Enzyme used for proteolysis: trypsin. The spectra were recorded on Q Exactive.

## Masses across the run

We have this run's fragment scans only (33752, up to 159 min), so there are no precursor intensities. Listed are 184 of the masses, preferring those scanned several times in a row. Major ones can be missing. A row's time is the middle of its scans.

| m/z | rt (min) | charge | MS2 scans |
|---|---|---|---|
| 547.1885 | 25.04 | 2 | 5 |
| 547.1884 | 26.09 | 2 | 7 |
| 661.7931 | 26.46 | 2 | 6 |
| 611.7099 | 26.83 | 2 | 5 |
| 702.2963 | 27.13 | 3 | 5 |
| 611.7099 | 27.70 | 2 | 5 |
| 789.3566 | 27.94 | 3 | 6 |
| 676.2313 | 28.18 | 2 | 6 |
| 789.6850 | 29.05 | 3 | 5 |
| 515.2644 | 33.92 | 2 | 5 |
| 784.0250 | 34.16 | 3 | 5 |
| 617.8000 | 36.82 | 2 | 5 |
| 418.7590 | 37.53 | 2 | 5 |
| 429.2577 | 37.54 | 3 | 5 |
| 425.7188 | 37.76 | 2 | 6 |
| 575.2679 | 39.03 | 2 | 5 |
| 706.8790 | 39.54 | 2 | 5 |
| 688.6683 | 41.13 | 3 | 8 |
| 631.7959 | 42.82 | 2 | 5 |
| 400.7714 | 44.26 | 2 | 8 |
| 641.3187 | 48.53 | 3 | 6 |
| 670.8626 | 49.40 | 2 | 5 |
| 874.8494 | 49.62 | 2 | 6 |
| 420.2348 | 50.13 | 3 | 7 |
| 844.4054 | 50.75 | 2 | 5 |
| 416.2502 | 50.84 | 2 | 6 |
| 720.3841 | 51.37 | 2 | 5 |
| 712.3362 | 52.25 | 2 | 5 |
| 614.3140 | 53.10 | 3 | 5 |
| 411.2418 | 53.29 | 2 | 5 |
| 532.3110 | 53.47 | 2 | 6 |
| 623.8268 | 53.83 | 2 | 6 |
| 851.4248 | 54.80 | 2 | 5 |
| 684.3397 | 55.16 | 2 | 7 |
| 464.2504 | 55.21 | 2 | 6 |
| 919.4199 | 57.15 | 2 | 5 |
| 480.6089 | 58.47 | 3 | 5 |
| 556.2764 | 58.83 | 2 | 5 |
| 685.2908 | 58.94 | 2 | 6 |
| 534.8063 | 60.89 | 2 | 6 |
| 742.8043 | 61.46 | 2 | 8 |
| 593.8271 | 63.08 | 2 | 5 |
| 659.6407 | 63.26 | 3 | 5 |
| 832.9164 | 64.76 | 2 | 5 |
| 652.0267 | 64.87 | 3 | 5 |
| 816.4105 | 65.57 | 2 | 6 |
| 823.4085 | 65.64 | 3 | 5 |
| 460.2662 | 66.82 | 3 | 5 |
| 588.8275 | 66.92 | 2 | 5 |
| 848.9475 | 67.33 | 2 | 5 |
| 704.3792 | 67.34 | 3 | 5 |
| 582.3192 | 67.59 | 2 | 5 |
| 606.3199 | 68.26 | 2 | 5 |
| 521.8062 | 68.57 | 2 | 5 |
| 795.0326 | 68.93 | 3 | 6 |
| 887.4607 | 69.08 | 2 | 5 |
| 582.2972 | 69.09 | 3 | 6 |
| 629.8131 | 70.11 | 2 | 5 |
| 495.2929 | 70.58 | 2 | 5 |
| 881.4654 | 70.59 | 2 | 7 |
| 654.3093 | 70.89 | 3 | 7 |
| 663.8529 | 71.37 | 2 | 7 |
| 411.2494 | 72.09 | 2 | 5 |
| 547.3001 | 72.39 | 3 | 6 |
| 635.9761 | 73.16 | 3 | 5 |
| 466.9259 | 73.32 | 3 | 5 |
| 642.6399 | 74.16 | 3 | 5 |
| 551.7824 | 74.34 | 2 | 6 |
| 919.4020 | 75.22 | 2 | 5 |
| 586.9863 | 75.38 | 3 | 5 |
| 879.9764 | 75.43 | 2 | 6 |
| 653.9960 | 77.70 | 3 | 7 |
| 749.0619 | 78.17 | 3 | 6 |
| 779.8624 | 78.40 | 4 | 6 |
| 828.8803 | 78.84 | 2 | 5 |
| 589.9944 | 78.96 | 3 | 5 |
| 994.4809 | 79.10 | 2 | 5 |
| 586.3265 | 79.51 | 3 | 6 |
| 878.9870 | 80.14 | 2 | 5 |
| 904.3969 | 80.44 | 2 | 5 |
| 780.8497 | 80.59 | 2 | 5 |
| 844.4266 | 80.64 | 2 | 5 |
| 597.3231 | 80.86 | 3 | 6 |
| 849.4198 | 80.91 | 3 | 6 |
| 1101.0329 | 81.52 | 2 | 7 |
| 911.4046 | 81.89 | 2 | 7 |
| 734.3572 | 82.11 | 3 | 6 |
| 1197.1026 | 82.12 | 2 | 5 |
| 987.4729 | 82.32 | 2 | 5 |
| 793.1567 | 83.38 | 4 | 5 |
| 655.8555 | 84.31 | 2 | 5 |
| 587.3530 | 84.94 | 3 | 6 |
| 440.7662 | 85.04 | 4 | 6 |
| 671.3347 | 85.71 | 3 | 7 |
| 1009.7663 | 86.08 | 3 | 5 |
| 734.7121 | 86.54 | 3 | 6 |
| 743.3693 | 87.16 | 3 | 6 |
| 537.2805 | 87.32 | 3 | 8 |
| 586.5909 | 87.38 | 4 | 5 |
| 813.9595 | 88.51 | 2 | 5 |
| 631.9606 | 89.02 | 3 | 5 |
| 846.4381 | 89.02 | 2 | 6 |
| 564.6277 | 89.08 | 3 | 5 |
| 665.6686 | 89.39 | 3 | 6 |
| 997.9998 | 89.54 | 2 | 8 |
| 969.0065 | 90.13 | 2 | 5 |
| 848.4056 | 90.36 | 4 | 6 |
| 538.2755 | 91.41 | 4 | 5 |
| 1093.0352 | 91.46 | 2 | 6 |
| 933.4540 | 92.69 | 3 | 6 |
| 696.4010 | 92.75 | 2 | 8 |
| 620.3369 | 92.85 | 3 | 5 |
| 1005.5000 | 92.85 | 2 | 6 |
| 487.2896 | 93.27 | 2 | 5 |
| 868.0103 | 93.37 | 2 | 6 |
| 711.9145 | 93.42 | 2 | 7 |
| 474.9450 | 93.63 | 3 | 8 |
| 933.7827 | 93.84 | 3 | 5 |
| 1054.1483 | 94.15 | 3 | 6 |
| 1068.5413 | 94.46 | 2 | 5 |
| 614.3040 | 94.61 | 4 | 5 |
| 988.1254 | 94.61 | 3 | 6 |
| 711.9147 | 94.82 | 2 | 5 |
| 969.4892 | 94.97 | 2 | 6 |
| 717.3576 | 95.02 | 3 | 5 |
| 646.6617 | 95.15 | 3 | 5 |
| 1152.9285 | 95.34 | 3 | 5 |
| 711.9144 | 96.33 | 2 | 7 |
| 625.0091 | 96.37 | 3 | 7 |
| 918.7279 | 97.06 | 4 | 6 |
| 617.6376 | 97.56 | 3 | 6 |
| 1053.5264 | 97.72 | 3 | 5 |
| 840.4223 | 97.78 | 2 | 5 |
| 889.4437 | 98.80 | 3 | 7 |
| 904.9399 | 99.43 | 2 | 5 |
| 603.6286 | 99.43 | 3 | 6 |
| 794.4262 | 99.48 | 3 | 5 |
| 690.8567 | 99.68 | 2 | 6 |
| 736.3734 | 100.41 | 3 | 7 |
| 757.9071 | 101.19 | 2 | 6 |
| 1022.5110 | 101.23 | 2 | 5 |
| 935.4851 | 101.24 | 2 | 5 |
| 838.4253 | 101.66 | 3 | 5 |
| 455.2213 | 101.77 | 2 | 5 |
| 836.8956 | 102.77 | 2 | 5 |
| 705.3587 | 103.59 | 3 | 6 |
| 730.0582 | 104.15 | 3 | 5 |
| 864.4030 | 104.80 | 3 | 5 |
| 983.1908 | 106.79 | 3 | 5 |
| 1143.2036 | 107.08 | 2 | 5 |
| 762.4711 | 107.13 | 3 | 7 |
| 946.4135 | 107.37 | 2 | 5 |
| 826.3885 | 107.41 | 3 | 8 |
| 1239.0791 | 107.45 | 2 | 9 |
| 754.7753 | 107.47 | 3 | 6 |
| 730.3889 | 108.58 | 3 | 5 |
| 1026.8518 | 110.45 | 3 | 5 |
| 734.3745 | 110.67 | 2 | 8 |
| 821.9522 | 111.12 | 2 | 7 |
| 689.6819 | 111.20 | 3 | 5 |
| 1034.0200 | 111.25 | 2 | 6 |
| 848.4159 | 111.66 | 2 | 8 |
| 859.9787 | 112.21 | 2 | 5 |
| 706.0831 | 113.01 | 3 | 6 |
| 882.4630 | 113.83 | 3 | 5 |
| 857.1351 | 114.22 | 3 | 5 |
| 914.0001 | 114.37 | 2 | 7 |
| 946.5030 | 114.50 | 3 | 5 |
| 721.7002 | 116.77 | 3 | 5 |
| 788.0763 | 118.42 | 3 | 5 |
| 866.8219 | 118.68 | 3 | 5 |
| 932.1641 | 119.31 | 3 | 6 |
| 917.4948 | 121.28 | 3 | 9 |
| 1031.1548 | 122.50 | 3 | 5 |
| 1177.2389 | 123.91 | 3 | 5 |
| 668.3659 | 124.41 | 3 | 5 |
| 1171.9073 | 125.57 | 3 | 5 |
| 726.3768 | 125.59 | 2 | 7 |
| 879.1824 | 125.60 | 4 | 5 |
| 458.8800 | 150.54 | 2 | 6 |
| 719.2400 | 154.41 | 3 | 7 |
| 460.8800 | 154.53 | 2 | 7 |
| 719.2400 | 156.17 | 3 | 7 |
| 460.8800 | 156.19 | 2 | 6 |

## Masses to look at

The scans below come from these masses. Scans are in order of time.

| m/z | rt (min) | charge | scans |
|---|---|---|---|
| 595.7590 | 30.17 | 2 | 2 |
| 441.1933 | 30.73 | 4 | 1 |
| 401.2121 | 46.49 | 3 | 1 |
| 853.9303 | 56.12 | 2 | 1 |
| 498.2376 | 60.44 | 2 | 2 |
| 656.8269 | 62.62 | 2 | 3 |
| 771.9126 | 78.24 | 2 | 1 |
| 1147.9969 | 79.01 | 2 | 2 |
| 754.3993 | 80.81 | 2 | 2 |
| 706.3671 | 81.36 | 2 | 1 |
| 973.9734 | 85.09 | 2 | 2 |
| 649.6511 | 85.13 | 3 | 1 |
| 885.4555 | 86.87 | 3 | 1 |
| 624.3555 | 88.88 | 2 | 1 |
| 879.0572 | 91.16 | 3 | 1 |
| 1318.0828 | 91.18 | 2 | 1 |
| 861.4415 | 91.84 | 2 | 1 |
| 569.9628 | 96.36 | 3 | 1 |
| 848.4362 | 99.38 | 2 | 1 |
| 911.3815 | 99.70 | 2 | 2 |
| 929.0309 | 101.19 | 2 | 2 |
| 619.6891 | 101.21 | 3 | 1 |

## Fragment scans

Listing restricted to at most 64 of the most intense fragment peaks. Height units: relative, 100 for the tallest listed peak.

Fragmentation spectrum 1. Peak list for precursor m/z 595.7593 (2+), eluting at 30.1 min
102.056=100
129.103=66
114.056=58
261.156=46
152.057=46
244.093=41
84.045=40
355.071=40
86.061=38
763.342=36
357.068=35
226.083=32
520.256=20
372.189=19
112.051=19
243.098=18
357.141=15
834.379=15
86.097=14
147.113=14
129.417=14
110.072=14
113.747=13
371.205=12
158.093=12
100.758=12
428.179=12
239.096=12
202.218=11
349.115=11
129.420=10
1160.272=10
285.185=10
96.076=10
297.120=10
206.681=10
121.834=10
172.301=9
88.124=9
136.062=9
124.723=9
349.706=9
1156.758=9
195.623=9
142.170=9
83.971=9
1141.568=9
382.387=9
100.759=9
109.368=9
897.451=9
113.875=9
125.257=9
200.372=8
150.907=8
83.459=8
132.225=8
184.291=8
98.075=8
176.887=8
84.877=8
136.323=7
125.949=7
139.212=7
Matched peaks: 147.113 [y1], 261.156 [y2], 520.256 [y4], 763.342 [y6], 834.379 [y7], 114.056 [b1], 243.098 [b2], 357.141 [b3], 428.179 [b4], 129.103 [y1-H2O], 371.205 [y3-H2O], 372.189 [y3-NH3], 86.061 [a1], 84.045 [immonium E-H2O], 102.056 [immonium E]
Sequence: (ac)-AENADQMQNK (99%)

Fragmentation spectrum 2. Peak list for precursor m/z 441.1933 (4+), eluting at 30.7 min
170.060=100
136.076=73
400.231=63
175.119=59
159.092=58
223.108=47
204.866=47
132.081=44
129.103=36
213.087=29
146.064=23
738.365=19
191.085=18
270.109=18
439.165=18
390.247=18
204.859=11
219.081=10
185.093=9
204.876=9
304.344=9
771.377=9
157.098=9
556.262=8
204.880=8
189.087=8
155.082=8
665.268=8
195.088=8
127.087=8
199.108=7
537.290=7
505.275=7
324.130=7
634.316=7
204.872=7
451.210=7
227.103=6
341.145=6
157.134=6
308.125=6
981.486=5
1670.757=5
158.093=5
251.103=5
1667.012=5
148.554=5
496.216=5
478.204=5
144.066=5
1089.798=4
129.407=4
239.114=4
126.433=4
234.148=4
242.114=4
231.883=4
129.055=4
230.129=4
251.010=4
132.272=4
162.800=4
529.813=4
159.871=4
Matched peaks: 175.119 [y1], 390.247 [y3], 505.275 [y4], 634.316 [y5], 771.377 [y6], 556.262 [y9²⁺], 219.081 [b2], 439.165 [b4], 158.093 [y1-NH3], 191.085 [a2], 270.109 [internal GPD], 308.125 [internal SYG], 341.145 [internal PEN], 478.204 [internal PENH], 136.076 [immonium Y]
Sequence: MSYGPDPENHEDSKR (99%)

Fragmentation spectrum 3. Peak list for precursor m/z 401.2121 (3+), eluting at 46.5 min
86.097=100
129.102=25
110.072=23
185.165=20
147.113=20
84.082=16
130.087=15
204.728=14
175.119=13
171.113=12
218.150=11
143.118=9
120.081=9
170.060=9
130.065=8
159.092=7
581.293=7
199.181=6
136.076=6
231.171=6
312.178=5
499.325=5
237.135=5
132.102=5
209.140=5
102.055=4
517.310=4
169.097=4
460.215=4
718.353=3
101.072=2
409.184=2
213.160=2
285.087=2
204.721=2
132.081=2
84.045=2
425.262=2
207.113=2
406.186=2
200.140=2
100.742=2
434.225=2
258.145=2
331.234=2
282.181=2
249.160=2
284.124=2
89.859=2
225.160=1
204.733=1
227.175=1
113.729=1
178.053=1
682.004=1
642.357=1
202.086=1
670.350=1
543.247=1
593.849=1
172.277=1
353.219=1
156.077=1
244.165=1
Matched peaks: 147.113 [y1], 218.150 [y2], 434.225 [y4], 581.293 [y5], 718.353 [y6], 213.160 [b2], 129.102 [y1-H2O], 130.087 [y1-NH3], 200.140 [y2-H2O], 185.165 [a2], 209.140 [internal VH-CO], 237.135 [internal VH], 409.184 [internal GDVH], 84.045 [immonium E-H2O], 84.082 [immonium K-NH3], 86.097 [immonium L/I], 102.055 [immonium E], 110.072 [immonium H], 120.081 [immonium F]
Sequence: LVGDVHFSEAK (99%)

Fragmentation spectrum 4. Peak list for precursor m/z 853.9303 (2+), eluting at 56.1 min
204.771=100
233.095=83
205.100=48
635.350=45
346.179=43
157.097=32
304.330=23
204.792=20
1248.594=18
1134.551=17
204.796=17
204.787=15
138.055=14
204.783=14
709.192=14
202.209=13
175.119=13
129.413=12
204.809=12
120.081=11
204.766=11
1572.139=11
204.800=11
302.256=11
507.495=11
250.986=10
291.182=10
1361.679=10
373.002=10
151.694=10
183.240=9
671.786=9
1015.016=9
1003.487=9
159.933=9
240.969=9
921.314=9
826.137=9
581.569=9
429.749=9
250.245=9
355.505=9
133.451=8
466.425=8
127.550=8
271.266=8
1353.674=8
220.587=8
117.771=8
Matched peaks: 175.119 [y1], 635.350 [y5], 1134.551 [y9], 1248.594 [y10], 1361.679 [y11], 233.095 [b2], 346.179 [b3], 1003.487 [y8-NH3], 205.100 [a2]
Sequence: TMIINNQQEPTVYR (90%)

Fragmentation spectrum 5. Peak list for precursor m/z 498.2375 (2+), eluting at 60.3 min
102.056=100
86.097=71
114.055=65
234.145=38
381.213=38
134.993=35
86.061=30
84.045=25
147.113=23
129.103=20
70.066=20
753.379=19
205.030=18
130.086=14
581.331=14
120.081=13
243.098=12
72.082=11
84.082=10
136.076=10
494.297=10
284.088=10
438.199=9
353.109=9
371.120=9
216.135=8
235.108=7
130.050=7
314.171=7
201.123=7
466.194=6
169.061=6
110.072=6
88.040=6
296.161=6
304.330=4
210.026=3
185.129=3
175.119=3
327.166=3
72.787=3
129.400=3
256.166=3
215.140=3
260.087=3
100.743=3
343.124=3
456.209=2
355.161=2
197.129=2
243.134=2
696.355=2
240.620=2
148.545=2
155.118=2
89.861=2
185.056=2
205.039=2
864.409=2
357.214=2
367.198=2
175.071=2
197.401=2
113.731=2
Matched peaks: 147.113 [y1], 234.145 [y2], 381.213 [y3], 494.297 [y4], 581.331 [y5], 696.355 [y6], 753.379 [y7], 114.055 [b1], 243.098 [b2], 129.103 [y1-H2O], 130.086 [y1-NH3], 216.135 [y2-H2O], 864.409 [y8-H2O], 86.061 [a1], 201.123 [internal SI], 235.108 [internal FS], 260.087 [internal GDS], 84.045 [immonium E-H2O], 84.082 [immonium K-NH3], 86.097 [immonium L/I], 88.040 [immonium D], 102.056 [immonium E], 120.081 [immonium F]
Sequence: (ac)-AEGDSIFSK (99%)

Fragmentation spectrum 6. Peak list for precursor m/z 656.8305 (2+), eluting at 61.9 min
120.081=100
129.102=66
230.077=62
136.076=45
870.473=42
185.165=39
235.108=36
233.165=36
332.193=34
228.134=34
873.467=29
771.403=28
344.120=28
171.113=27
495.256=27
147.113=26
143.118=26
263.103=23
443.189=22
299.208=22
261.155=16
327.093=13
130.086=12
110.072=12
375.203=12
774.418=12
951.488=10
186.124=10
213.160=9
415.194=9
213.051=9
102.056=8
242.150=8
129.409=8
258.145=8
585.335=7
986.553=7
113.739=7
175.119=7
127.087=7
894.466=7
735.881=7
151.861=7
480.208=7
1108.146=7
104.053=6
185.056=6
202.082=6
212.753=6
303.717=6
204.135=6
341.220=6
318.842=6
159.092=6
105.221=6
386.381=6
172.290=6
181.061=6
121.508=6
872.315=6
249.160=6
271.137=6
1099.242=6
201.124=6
Matched peaks: 147.113 [y1], 204.135 [y2], 261.155 [y3], 332.193 [y4], 495.256 [y5], 771.403 [y7], 870.473 [y8], 230.077 [b2], 344.120 [b3], 443.189 [b4], 129.102 [y1-H2O], 130.086 [y1-NH3], 186.124 [y2-H2O], 213.051 [b2-NH3], 327.093 [b3-NH3], 202.082 [a2], 415.194 [a4], 136.076 [immonium Y]
Sequence: DNNVVLYYAGGK (99%)

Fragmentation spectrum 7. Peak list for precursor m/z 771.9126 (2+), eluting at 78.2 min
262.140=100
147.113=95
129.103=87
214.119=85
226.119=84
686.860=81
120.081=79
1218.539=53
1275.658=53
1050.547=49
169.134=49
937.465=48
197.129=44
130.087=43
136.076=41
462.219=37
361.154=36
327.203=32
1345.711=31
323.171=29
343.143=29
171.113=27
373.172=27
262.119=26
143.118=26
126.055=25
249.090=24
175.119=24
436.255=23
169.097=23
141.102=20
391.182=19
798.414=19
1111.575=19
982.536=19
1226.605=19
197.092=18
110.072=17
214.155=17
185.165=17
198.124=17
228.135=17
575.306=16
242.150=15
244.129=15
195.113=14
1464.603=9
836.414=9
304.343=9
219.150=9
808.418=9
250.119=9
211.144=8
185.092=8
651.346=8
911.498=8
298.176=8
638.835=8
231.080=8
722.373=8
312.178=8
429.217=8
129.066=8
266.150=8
Matched peaks: 147.113 [y1], 262.140 [y2], 391.182 [y3], 462.219 [y4], 575.306 [y5], 722.373 [y6], 836.414 [y7], 937.465 [y8], 1050.547 [y9], 1275.658 [y11], 686.860 [y12²⁺], 171.113 [b2], 129.103 [y1-H2O], 130.087 [y1-NH3], 244.129 [y2-H2O], 373.172 [y3-H2O], 143.118 [a2], 266.150 [internal APP], 323.171 [internal PPQ], 436.255 [internal PPQI], 651.346 [internal PPQITN], 120.081 [immonium F]
Sequence: VAPPQITNFLAEDK (99%)

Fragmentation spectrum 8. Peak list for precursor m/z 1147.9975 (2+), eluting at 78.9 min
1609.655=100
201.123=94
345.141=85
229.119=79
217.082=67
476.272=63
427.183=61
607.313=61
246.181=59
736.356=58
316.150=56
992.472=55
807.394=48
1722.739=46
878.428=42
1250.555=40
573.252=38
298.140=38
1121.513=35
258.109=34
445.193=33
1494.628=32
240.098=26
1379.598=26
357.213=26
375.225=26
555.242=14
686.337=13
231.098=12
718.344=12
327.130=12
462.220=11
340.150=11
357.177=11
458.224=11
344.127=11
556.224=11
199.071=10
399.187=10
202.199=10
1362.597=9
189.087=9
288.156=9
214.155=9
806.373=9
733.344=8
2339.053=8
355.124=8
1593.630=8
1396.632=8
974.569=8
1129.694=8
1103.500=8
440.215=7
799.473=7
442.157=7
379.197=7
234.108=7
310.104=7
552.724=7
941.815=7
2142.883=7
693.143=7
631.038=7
Matched peaks: 246.181 [y2], 375.225 [y3], 476.272 [y4], 607.313 [y5], 736.356 [y6], 807.394 [y7], 878.428 [y8], 992.472 [y9], 1121.513 [y10], 1250.555 [y11], 1379.598 [y12], 1494.628 [y13], 1609.655 [y14], 1722.739 [y15], 229.119 [b2], 316.150 [b3], 445.193 [b4], 573.252 [b5], 686.337 [b6], 357.213 [y3-H2O], 718.344 [y6-H2O], 1103.500 [y10-H2O], 298.140 [b3-H2O], 427.183 [b4-H2O], 555.242 [b5-H2O], 556.224 [b5-NH3], 201.123 [a2], 288.156 [a3], 189.087 [internal SE-CO], 199.071 [internal SE-H2O], 217.082 [internal SE], 231.098 [internal TE], 240.098 [internal EQ-H2O], 258.109 [internal EQ], 327.130 [internal SEQ-H2O], 345.141 [internal SEQ], 357.177 [internal QLD], 458.224 [internal LSEQ]
Sequence: DLSEQLDDEEENAAEMTEVK (99%)

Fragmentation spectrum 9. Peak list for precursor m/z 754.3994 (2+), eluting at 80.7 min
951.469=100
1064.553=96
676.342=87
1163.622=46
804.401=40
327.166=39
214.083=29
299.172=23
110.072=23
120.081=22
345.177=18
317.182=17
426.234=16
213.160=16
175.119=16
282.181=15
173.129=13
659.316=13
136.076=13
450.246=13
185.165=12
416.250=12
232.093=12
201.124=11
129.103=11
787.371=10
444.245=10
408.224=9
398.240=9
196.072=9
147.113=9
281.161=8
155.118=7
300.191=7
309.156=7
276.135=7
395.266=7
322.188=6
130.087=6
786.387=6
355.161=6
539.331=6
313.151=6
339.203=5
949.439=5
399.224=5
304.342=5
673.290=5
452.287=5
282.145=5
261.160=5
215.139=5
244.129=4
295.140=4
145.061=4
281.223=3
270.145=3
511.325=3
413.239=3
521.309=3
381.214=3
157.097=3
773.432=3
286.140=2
Matched peaks: 175.119 [y1], 322.188 [y2], 450.246 [y3], 676.342 [y5], 804.401 [y6], 951.469 [y7], 1064.553 [y8], 1163.622 [y9], 145.061 [b2], 232.093 [b3], 345.177 [b4], 444.245 [b5], 659.316 [y5-NH3], 786.387 [y6-H2O], 787.371 [y6-NH3], 214.083 [b3-H2O], 327.166 [b4-H2O], 426.234 [b5-H2O], 317.182 [a4], 416.250 [a5], 173.129 [internal SI-CO], 185.165 [internal IV-CO], 201.124 [internal SI], 213.160 [internal IV], 261.160 [internal LF], 276.135 [internal FQ], 282.181 [internal SIV-H2O], 300.191 [internal SIV], 355.161 [internal QPE], 120.081 [immonium F]
Sequence: GSSIVLFQPEQFR (75%)

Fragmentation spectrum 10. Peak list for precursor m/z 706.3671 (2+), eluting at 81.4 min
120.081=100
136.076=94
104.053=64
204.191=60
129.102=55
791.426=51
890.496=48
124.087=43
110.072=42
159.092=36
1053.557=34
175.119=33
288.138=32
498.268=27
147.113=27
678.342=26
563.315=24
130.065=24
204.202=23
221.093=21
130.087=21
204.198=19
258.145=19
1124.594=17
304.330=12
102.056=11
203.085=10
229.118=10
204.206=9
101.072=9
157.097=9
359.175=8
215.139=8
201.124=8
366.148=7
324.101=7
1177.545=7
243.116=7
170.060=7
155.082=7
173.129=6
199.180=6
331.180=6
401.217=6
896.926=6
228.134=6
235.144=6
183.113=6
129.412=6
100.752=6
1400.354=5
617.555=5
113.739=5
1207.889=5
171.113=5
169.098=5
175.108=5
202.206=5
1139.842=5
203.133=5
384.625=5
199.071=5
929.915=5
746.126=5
Matched peaks: 175.119 [y1], 563.315 [y5], 678.342 [y6], 791.426 [y7], 890.496 [y8], 1053.557 [y9], 1124.594 [y10], 157.097 [b2], 288.138 [b3], 359.175 [b4], 129.102 [a2], 331.180 [a4], 173.129 [internal SL-CO], 183.113 [internal SL-H2O], 201.124 [internal SL], 203.085 [internal MA], 215.139 [internal LT], 229.118 [internal ID], 366.148 [internal MAY], 104.053 [immonium M], 136.076 [immonium Y]
Sequence: GVMAYVIDSSLTR (99%)

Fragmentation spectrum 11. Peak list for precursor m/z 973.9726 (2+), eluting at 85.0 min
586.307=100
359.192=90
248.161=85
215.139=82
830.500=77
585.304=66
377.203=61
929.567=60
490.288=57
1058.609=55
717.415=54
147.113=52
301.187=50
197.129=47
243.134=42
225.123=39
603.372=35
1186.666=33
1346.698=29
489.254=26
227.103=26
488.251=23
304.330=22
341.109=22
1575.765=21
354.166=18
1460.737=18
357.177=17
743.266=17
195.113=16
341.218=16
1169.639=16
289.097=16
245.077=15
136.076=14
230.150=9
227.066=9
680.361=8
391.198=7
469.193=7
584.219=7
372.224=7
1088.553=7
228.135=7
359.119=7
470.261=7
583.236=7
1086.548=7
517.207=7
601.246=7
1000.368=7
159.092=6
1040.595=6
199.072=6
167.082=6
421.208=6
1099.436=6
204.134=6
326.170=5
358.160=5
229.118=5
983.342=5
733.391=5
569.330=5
Matched peaks: 147.113 [y1], 248.161 [y2], 377.203 [y3], 490.288 [y4], 603.372 [y5], 717.415 [y6], 830.500 [y7], 929.567 [y8], 1058.609 [y9], 1186.666 [y10], 1346.698 [y11], 1460.737 [y12], 1575.765 [y13], 243.134 [b2], 601.246 [b5], 230.150 [y2-H2O], 359.192 [y3-H2O], 1040.595 [y9-H2O], 1169.639 [y10-NH3], 225.123 [b2-H2O], 354.166 [b3-H2O], 469.193 [b4-H2O], 583.236 [b5-H2O], 584.219 [b5-NH3], 743.266 [b6-H2O], 1000.368 [b8-H2O], 1099.436 [b9-H2O], 215.139 [a2], 227.066 [internal ED-H2O], 228.135 [internal LN], 229.118 [internal EV], 245.077 [internal ED], 289.097 [internal C(cam)Q], 341.109 [internal EDN-H2O], 341.218 [internal LNL], 357.177 [internal QEV], 358.160 [internal LED], 359.119 [internal EDN], 470.261 [internal QEVL], 517.207 [internal C(cam)QEV]
Sequence: ELEDNC(cam)QEVLNLIETK (99%)

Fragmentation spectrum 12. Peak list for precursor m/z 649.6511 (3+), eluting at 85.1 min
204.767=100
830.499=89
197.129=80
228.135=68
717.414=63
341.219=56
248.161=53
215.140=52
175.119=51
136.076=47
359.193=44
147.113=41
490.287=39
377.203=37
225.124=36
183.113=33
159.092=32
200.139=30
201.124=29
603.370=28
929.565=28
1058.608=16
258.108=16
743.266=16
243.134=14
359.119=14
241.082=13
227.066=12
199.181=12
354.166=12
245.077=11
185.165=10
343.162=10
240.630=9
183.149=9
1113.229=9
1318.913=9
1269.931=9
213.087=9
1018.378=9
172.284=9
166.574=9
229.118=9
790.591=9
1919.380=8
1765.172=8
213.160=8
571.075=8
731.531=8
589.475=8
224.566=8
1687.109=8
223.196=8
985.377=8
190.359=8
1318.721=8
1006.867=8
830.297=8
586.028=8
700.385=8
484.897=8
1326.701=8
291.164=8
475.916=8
Same neutral mass as scan 11, at another charge and at about the same time. Shared peaks include scan 11's y2, y3, y4, y5, y6, y7, y8 and y9.
Matched peaks: 147.113 [y1], 248.161 [y2], 377.203 [y3], 490.287 [y4], 603.370 [y5], 717.414 [y6], 830.499 [y7], 929.565 [y8], 1058.608 [y9], 243.134 [b2], 1018.378 [b8], 359.193 [y3-H2O], 700.385 [y6-NH3], 225.124 [b2-H2O], 354.166 [b3-H2O], 743.266 [b6-H2O], 215.140 [a2], 185.165 [internal VL-CO], 200.139 [internal LN-CO], 201.124 [internal EV-CO], 213.160 [internal VL], 227.066 [internal ED-H2O], 228.135 [internal LN], 229.118 [internal EV], 245.077 [internal ED], 258.108 [internal QE], 341.219 [internal LNL], 359.119 [internal EDN]
Sequence: ELEDNC(cam)QEVLNLIETK (99%)

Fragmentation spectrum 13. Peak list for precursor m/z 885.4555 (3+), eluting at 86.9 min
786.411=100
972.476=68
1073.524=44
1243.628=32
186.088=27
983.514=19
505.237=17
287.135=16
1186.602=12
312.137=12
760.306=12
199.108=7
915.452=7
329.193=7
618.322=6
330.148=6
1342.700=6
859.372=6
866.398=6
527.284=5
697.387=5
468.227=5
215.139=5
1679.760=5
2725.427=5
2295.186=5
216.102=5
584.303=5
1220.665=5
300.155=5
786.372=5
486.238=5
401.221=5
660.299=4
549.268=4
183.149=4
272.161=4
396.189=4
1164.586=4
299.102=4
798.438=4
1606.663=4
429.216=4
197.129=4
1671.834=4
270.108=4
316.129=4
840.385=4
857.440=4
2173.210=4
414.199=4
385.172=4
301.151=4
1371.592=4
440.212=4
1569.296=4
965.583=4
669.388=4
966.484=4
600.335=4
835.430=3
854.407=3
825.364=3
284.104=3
Matched peaks: 505.237 [y4], 618.322 [y5], 786.411 [y7], 915.452 [y8], 972.476 [y9], 1073.524 [y10], 1186.602 [y11], 1243.628 [y12], 1342.700 [y13], 1671.834 [y16], 186.088 [b2], 287.135 [b3], 983.514 [b10], 301.151 [y5-NH3²⁺], 270.108 [b3-NH3], 966.484 [b10-NH3], 1164.586 [b12-NH3], 197.129 [internal IT-H2O], 199.108 [internal TP], 215.139 [internal IT], 272.161 [internal GIT], 300.155 [internal TPT], 312.137 [internal PTM-H2O], 330.148 [internal PTM], 385.172 [internal TGEP], 401.221 [internal MVGI], 414.199 [internal PTTN], 429.216 [internal PTMV], 486.238 [internal PTMVG], 527.284 [internal PTTNL], 584.303 [internal PTTNLG]
Sequence: NATPTTNLGLPTMVGITGEPALTNDR (90%)

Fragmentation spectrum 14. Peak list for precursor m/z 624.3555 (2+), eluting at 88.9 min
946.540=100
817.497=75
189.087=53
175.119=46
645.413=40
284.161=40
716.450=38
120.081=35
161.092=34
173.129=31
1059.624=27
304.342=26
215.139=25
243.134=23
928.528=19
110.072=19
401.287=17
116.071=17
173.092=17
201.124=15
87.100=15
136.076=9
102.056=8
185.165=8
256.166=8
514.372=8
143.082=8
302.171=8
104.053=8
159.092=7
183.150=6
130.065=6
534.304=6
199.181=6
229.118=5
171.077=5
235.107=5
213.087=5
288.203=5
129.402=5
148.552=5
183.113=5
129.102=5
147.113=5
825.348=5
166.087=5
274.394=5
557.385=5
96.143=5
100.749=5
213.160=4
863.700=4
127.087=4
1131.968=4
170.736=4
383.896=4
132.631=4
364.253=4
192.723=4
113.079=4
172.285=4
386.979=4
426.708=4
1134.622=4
Matched peaks: 175.119 [y1], 288.203 [y2], 401.287 [y3], 514.372 [y4], 645.413 [y5], 716.450 [y6], 817.497 [y7], 946.540 [y8], 1059.624 [y9], 189.087 [b2], 302.171 [b3], 928.528 [y8-H2O], 171.077 [b2-H2O], 284.161 [b3-H2O], 161.092 [a2], 173.092 [internal TA], 173.129 [internal SI-CO], 183.113 [internal SI-H2O], 201.124 [internal SI], 215.139 [internal IE-CO], 243.134 [internal IE], 102.056 [immonium E], 104.053 [immonium M]
Sequence: TSIETAMLLLR (99%)

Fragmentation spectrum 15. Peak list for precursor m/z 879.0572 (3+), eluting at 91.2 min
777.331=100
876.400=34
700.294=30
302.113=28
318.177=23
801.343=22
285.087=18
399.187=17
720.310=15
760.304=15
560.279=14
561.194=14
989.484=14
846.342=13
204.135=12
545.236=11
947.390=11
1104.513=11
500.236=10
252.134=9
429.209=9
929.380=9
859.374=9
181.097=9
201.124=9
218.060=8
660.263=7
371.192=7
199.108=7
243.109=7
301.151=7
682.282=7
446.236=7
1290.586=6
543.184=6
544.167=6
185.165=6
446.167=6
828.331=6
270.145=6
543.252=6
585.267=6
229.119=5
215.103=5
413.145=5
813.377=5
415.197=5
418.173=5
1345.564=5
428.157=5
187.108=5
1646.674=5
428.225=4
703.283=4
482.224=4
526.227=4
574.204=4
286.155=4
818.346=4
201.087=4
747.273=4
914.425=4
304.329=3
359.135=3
Matched peaks: 204.135 [y2], 318.177 [y3], 446.236 [y4], 560.279 [y5], 720.310 [y6], 777.331 [y7], 876.400 [y8], 989.484 [y9], 1104.513 [y10], 1290.586 [y11], 302.113 [b2], 446.167 [b4], 561.194 [b5], 747.273 [b6], 846.342 [b7], 947.390 [b8], 1345.564 [b12], 1646.674 [b14], 187.108 [y2-NH3], 301.151 [y3-NH3], 428.225 [y4-H2O], 429.209 [y4-NH3], 543.252 [y5-NH3], 703.283 [y6-NH3], 760.304 [y7-NH3], 859.374 [y8-NH3], 428.157 [b4-H2O], 543.184 [b5-H2O], 828.331 [b7-H2O], 929.380 [b8-H2O], 418.173 [a4], 818.346 [a7], 181.097 [internal TP-H2O], 199.108 [internal TP], 201.087 [internal AE], 201.124 [internal VT], 218.060 [internal GC(cam)], 229.119 [internal DL], 243.109 [internal NQ], 252.134 [internal PTA-H2O], 270.145 [internal PTA], 286.155 [internal WV], 359.135 [internal GDW], 371.192 [internal TPTA], 399.187 [internal PTAE], 415.197 [internal WDL], 585.267 [internal PTAEW], 700.294 [internal PTAEWD]
Sequence: WDSGDWVTPTAEWDLVGC(cam)NQNGK (98%)

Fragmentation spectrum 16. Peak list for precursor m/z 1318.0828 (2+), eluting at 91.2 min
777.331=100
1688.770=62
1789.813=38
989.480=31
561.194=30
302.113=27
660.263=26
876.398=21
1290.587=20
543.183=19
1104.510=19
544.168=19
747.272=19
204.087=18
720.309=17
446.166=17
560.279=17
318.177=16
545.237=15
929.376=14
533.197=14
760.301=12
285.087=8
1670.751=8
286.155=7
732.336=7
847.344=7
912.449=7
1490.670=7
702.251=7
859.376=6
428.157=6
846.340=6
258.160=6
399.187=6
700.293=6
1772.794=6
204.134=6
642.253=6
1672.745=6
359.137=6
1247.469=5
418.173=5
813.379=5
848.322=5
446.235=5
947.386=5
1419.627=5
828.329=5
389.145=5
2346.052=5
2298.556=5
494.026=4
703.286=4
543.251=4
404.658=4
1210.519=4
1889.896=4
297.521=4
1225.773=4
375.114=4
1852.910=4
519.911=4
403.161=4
The same neutral mass as scan 15, in a different charge state and at about the same time. Recurring here: scan 15's y4, y5, y6, y7, y8, y9, y10 and y11.
Matched peaks: 204.134 [y2], 318.177 [y3], 446.235 [y4], 560.279 [y5], 720.309 [y6], 777.331 [y7], 876.398 [y8], 989.480 [y9], 1104.510 [y10], 1290.587 [y11], 1419.627 [y12], 1490.670 [y13], 1688.770 [y15], 1789.813 [y16], 302.113 [b2], 389.145 [b3], 446.166 [b4], 561.194 [b5], 747.272 [b6], 846.340 [b7], 947.386 [b8], 543.251 [y5-NH3], 703.286 [y6-NH3], 760.301 [y7-NH3], 859.376 [y8-NH3], 1670.751 [y15-H2O], 1772.794 [y16-NH3], 428.157 [b4-H2O], 543.183 [b5-H2O], 828.329 [b7-H2O], 929.376 [b8-H2O], 418.173 [a4], 533.197 [a5], 258.160 [internal WV-CO], 286.155 [internal WV], 359.137 [internal GDW], 375.114 [internal DSGD], 399.187 [internal PTAE], 700.293 [internal PTAEWD]
Sequence: WDSGDWVTPTAEWDLVGC(cam)NQNGK (99%)

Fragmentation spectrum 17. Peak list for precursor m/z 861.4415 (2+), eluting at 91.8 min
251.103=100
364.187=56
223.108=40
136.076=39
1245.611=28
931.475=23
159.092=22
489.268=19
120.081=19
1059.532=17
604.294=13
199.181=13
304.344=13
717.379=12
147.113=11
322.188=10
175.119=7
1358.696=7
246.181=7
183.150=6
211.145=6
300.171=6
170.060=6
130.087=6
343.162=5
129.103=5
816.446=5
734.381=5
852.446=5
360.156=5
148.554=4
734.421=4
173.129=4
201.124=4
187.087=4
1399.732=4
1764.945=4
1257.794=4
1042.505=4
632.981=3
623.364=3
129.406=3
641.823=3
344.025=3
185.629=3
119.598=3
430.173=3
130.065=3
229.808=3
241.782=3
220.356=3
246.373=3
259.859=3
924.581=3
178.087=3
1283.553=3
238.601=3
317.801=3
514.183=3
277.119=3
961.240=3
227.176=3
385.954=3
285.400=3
Matched peaks: 147.113 [y1], 246.181 [y2], 489.268 [y4], 604.294 [y5], 717.379 [y6], 816.446 [y7], 931.475 [y8], 1059.532 [y9], 1245.611 [y10], 1358.696 [y11], 251.103 [b2], 364.187 [b3], 129.103 [y1-H2O], 130.087 [y1-NH3], 1042.505 [y9-NH3], 223.108 [a2], 199.181 [internal II-CO], 227.176 [internal II], 300.171 [internal IW], 343.162 [internal QDV], 430.173 [internal WQD], 136.076 [immonium Y], 159.092 [immonium W]
Sequence: SYIIWQDVIDNEVK (99%)

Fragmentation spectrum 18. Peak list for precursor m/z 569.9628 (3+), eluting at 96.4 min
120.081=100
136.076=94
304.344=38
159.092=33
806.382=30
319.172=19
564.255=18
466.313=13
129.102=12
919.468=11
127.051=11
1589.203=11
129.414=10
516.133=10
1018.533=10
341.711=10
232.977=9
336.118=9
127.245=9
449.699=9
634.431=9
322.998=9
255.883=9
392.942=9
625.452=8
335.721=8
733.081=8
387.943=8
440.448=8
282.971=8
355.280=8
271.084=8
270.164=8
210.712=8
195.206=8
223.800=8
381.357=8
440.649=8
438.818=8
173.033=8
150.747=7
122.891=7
Matched peaks: 319.172 [y3], 564.255 [y5], 806.382 [y7], 919.468 [y8], 1018.533 [y9], 336.118 [b3], 136.076 [immonium Y]
Sequence: GDYLQIVILENMSGR (90%)

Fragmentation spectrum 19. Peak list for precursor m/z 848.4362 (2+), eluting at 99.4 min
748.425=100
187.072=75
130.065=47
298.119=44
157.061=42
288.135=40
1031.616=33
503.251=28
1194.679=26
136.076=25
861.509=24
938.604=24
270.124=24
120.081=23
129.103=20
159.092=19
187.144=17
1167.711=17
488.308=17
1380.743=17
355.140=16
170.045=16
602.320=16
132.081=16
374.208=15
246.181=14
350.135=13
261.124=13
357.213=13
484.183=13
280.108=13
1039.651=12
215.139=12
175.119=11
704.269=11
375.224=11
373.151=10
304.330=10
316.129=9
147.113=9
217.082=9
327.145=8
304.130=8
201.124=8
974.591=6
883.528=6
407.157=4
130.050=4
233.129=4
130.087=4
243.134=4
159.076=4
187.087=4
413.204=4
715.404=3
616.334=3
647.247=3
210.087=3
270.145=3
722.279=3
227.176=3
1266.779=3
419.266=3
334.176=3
Matched peaks: 147.113 [y1], 246.181 [y2], 375.224 [y3], 488.308 [y4], 748.425 [y6], 861.509 [y7], 974.591 [y8], 1031.616 [y9], 1194.679 [y10], 1380.743 [y12], 316.129 [b2], 373.151 [b3], 722.279 [b6], 129.103 [y1-H2O], 130.087 [y1-NH3], 357.213 [y3-H2O], 298.119 [b2-H2O], 355.140 [b3-H2O], 484.183 [b4-H2O], 647.247 [b5-H2O], 704.269 [b6-H2O], 288.135 [a2], 159.076 [internal GE-CO], 187.072 [internal GE], 215.139 [internal LE-CO], 227.176 [internal LL], 233.129 [internal PY-CO], 243.134 [internal LE], 261.124 [internal PY], 334.176 [internal YGL], 350.135 [internal GEY], 374.208 [internal LPY], 407.157 [internal GEYG], 503.251 [internal PYLE], 602.320 [internal PYLEV], 136.076 [immonium Y], 159.092 [immonium W]
Sequence: EWGEYGLLPYLEVK (99%)

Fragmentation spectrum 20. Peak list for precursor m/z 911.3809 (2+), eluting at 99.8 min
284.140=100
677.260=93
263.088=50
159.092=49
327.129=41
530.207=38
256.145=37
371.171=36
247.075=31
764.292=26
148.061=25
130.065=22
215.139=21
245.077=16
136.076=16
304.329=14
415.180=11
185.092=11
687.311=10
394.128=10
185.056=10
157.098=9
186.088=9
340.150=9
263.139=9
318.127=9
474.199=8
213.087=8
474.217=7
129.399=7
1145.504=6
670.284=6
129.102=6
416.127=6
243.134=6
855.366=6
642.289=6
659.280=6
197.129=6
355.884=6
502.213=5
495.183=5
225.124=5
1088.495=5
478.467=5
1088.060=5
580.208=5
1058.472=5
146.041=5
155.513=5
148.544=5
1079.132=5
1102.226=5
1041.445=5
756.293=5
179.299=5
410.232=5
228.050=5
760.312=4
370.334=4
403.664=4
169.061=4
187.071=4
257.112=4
Matched peaks: 148.061 [y1], 263.088 [y2], 394.128 [y3], 580.208 [y4], 677.260 [y5], 764.292 [y6], 186.088 [b2], 659.280 [b6], 1058.472 [b10], 1145.504 [b11], 245.077 [y2-H2O], 169.061 [b2-NH3], 495.183 [b5-NH3], 756.293 [b8-NH3], 855.366 [b9-NH3], 1041.445 [b10-NH3], 327.129 [internal NPD], 371.171 [internal WSP], 415.180 [internal PWM], 474.199 [internal PDNF], 502.213 [internal SPWM], 530.207 [internal PWMD], 159.092 [immonium W]
Sequence: ANPDNFGGVWSPWMDE (99%)

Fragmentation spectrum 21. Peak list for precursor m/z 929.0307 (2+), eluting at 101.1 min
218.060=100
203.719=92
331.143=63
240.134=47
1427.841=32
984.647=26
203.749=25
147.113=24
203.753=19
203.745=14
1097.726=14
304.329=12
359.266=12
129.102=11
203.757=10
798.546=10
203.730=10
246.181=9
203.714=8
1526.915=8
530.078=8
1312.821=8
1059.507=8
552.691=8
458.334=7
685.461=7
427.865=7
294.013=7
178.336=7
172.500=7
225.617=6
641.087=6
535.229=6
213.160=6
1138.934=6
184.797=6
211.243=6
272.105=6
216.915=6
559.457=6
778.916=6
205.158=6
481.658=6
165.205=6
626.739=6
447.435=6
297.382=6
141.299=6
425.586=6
Matched peaks: 147.113 [y1], 246.181 [y2], 359.266 [y3], 458.334 [y4], 685.461 [y6], 798.546 [y7], 984.647 [y9], 1097.726 [y10], 1312.821 [y12], 1427.841 [y13], 1526.915 [y14], 218.060 [b2], 331.143 [b3], 1059.507 [b10], 129.102 [y1-H2O], 213.160 [internal IV]
Sequence: GC(cam)IVDSQLSVLNLVIVK (99%)

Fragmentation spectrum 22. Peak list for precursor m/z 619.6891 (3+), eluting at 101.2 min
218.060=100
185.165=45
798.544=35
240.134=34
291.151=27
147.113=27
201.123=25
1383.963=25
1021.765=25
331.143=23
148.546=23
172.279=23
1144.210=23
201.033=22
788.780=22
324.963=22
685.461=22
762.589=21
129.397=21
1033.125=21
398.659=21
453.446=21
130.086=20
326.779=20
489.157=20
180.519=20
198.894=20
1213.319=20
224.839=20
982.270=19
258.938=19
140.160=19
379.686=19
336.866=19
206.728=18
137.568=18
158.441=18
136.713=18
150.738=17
Same neutral mass as scan 21, at another charge and at about the same time. The peaks in common include that scan's b2, b3, y1, y6 and y7.
Matched peaks: 147.113 [y1], 685.461 [y6], 798.544 [y7], 218.060 [b2], 331.143 [b3], 130.086 [y1-NH3]
Sequence: GC(cam)IVDSQLSVLNLVIVK (90%)

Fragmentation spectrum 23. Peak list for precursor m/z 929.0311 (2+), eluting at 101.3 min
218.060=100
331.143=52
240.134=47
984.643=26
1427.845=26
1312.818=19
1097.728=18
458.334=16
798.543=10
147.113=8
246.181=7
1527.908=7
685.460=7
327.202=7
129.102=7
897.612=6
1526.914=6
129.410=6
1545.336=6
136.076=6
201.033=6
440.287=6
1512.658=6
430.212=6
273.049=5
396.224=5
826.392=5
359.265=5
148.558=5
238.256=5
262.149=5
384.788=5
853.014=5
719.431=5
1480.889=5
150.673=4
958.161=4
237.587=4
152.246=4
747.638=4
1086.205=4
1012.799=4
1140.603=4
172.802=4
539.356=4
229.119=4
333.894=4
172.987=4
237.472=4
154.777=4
The same precursor as scan 21 and at about the same time. Recurring here: scan 21's y4, y6, y7, y9, y10, y12, y13 and y14.
Matched peaks: 147.113 [y1], 246.181 [y2], 359.265 [y3], 458.334 [y4], 685.460 [y6], 798.543 [y7], 897.612 [y8], 984.643 [y9], 1097.728 [y10], 1312.818 [y12], 1427.845 [y13], 1526.914 [y14], 218.060 [b2], 331.143 [b3], 430.212 [b4], 129.102 [y1-H2O], 327.202 [internal VLN], 440.287 [internal VLNL], 1527.908 [y14 iso1]
Sequence: GC(cam)IVDSQLSVLNLVIVK (99%)

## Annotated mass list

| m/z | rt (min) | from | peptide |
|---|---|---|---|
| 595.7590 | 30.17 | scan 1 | (ac)-AENADQMQNK |
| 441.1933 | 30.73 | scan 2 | MSYGPDPENHEDSKR |
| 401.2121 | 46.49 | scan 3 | LVGDVHFSEAK |
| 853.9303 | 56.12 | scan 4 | TMIINNQQEPTVYR |
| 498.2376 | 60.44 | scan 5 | (ac)-AEGDSIFSK |
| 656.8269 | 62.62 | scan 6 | DNNVVLYYAGGK |
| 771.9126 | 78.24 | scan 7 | VAPPQITNFLAEDK |
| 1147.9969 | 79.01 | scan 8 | DLSEQLDDEEENAAEMTEVK |
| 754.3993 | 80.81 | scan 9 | GSSIVLFQPEQFR (uncertain) |
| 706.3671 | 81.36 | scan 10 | GVMAYVIDSSLTR |
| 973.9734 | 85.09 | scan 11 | ELEDNC(cam)QEVLNLIETK |
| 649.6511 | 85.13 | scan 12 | ELEDNC(cam)QEVLNLIETK |
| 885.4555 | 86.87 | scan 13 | NATPTTNLGLPTMVGITGEPALTNDR |
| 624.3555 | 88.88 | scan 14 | TSIETAMLLLR |
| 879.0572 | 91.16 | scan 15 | WDSGDWVTPTAEWDLVGC(cam)NQNGK |
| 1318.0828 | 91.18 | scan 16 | WDSGDWVTPTAEWDLVGC(cam)NQNGK |
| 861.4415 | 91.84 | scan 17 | SYIIWQDVIDNEVK |
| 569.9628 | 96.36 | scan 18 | GDYLQIVILENMSGR |
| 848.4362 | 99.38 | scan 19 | EWGEYGLLPYLEVK |
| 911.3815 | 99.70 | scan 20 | ANPDNFGGVWSPWMDE |
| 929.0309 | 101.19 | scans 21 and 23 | GC(cam)IVDSQLSVLNLVIVK |
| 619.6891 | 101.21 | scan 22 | GC(cam)IVDSQLSVLNLVIVK |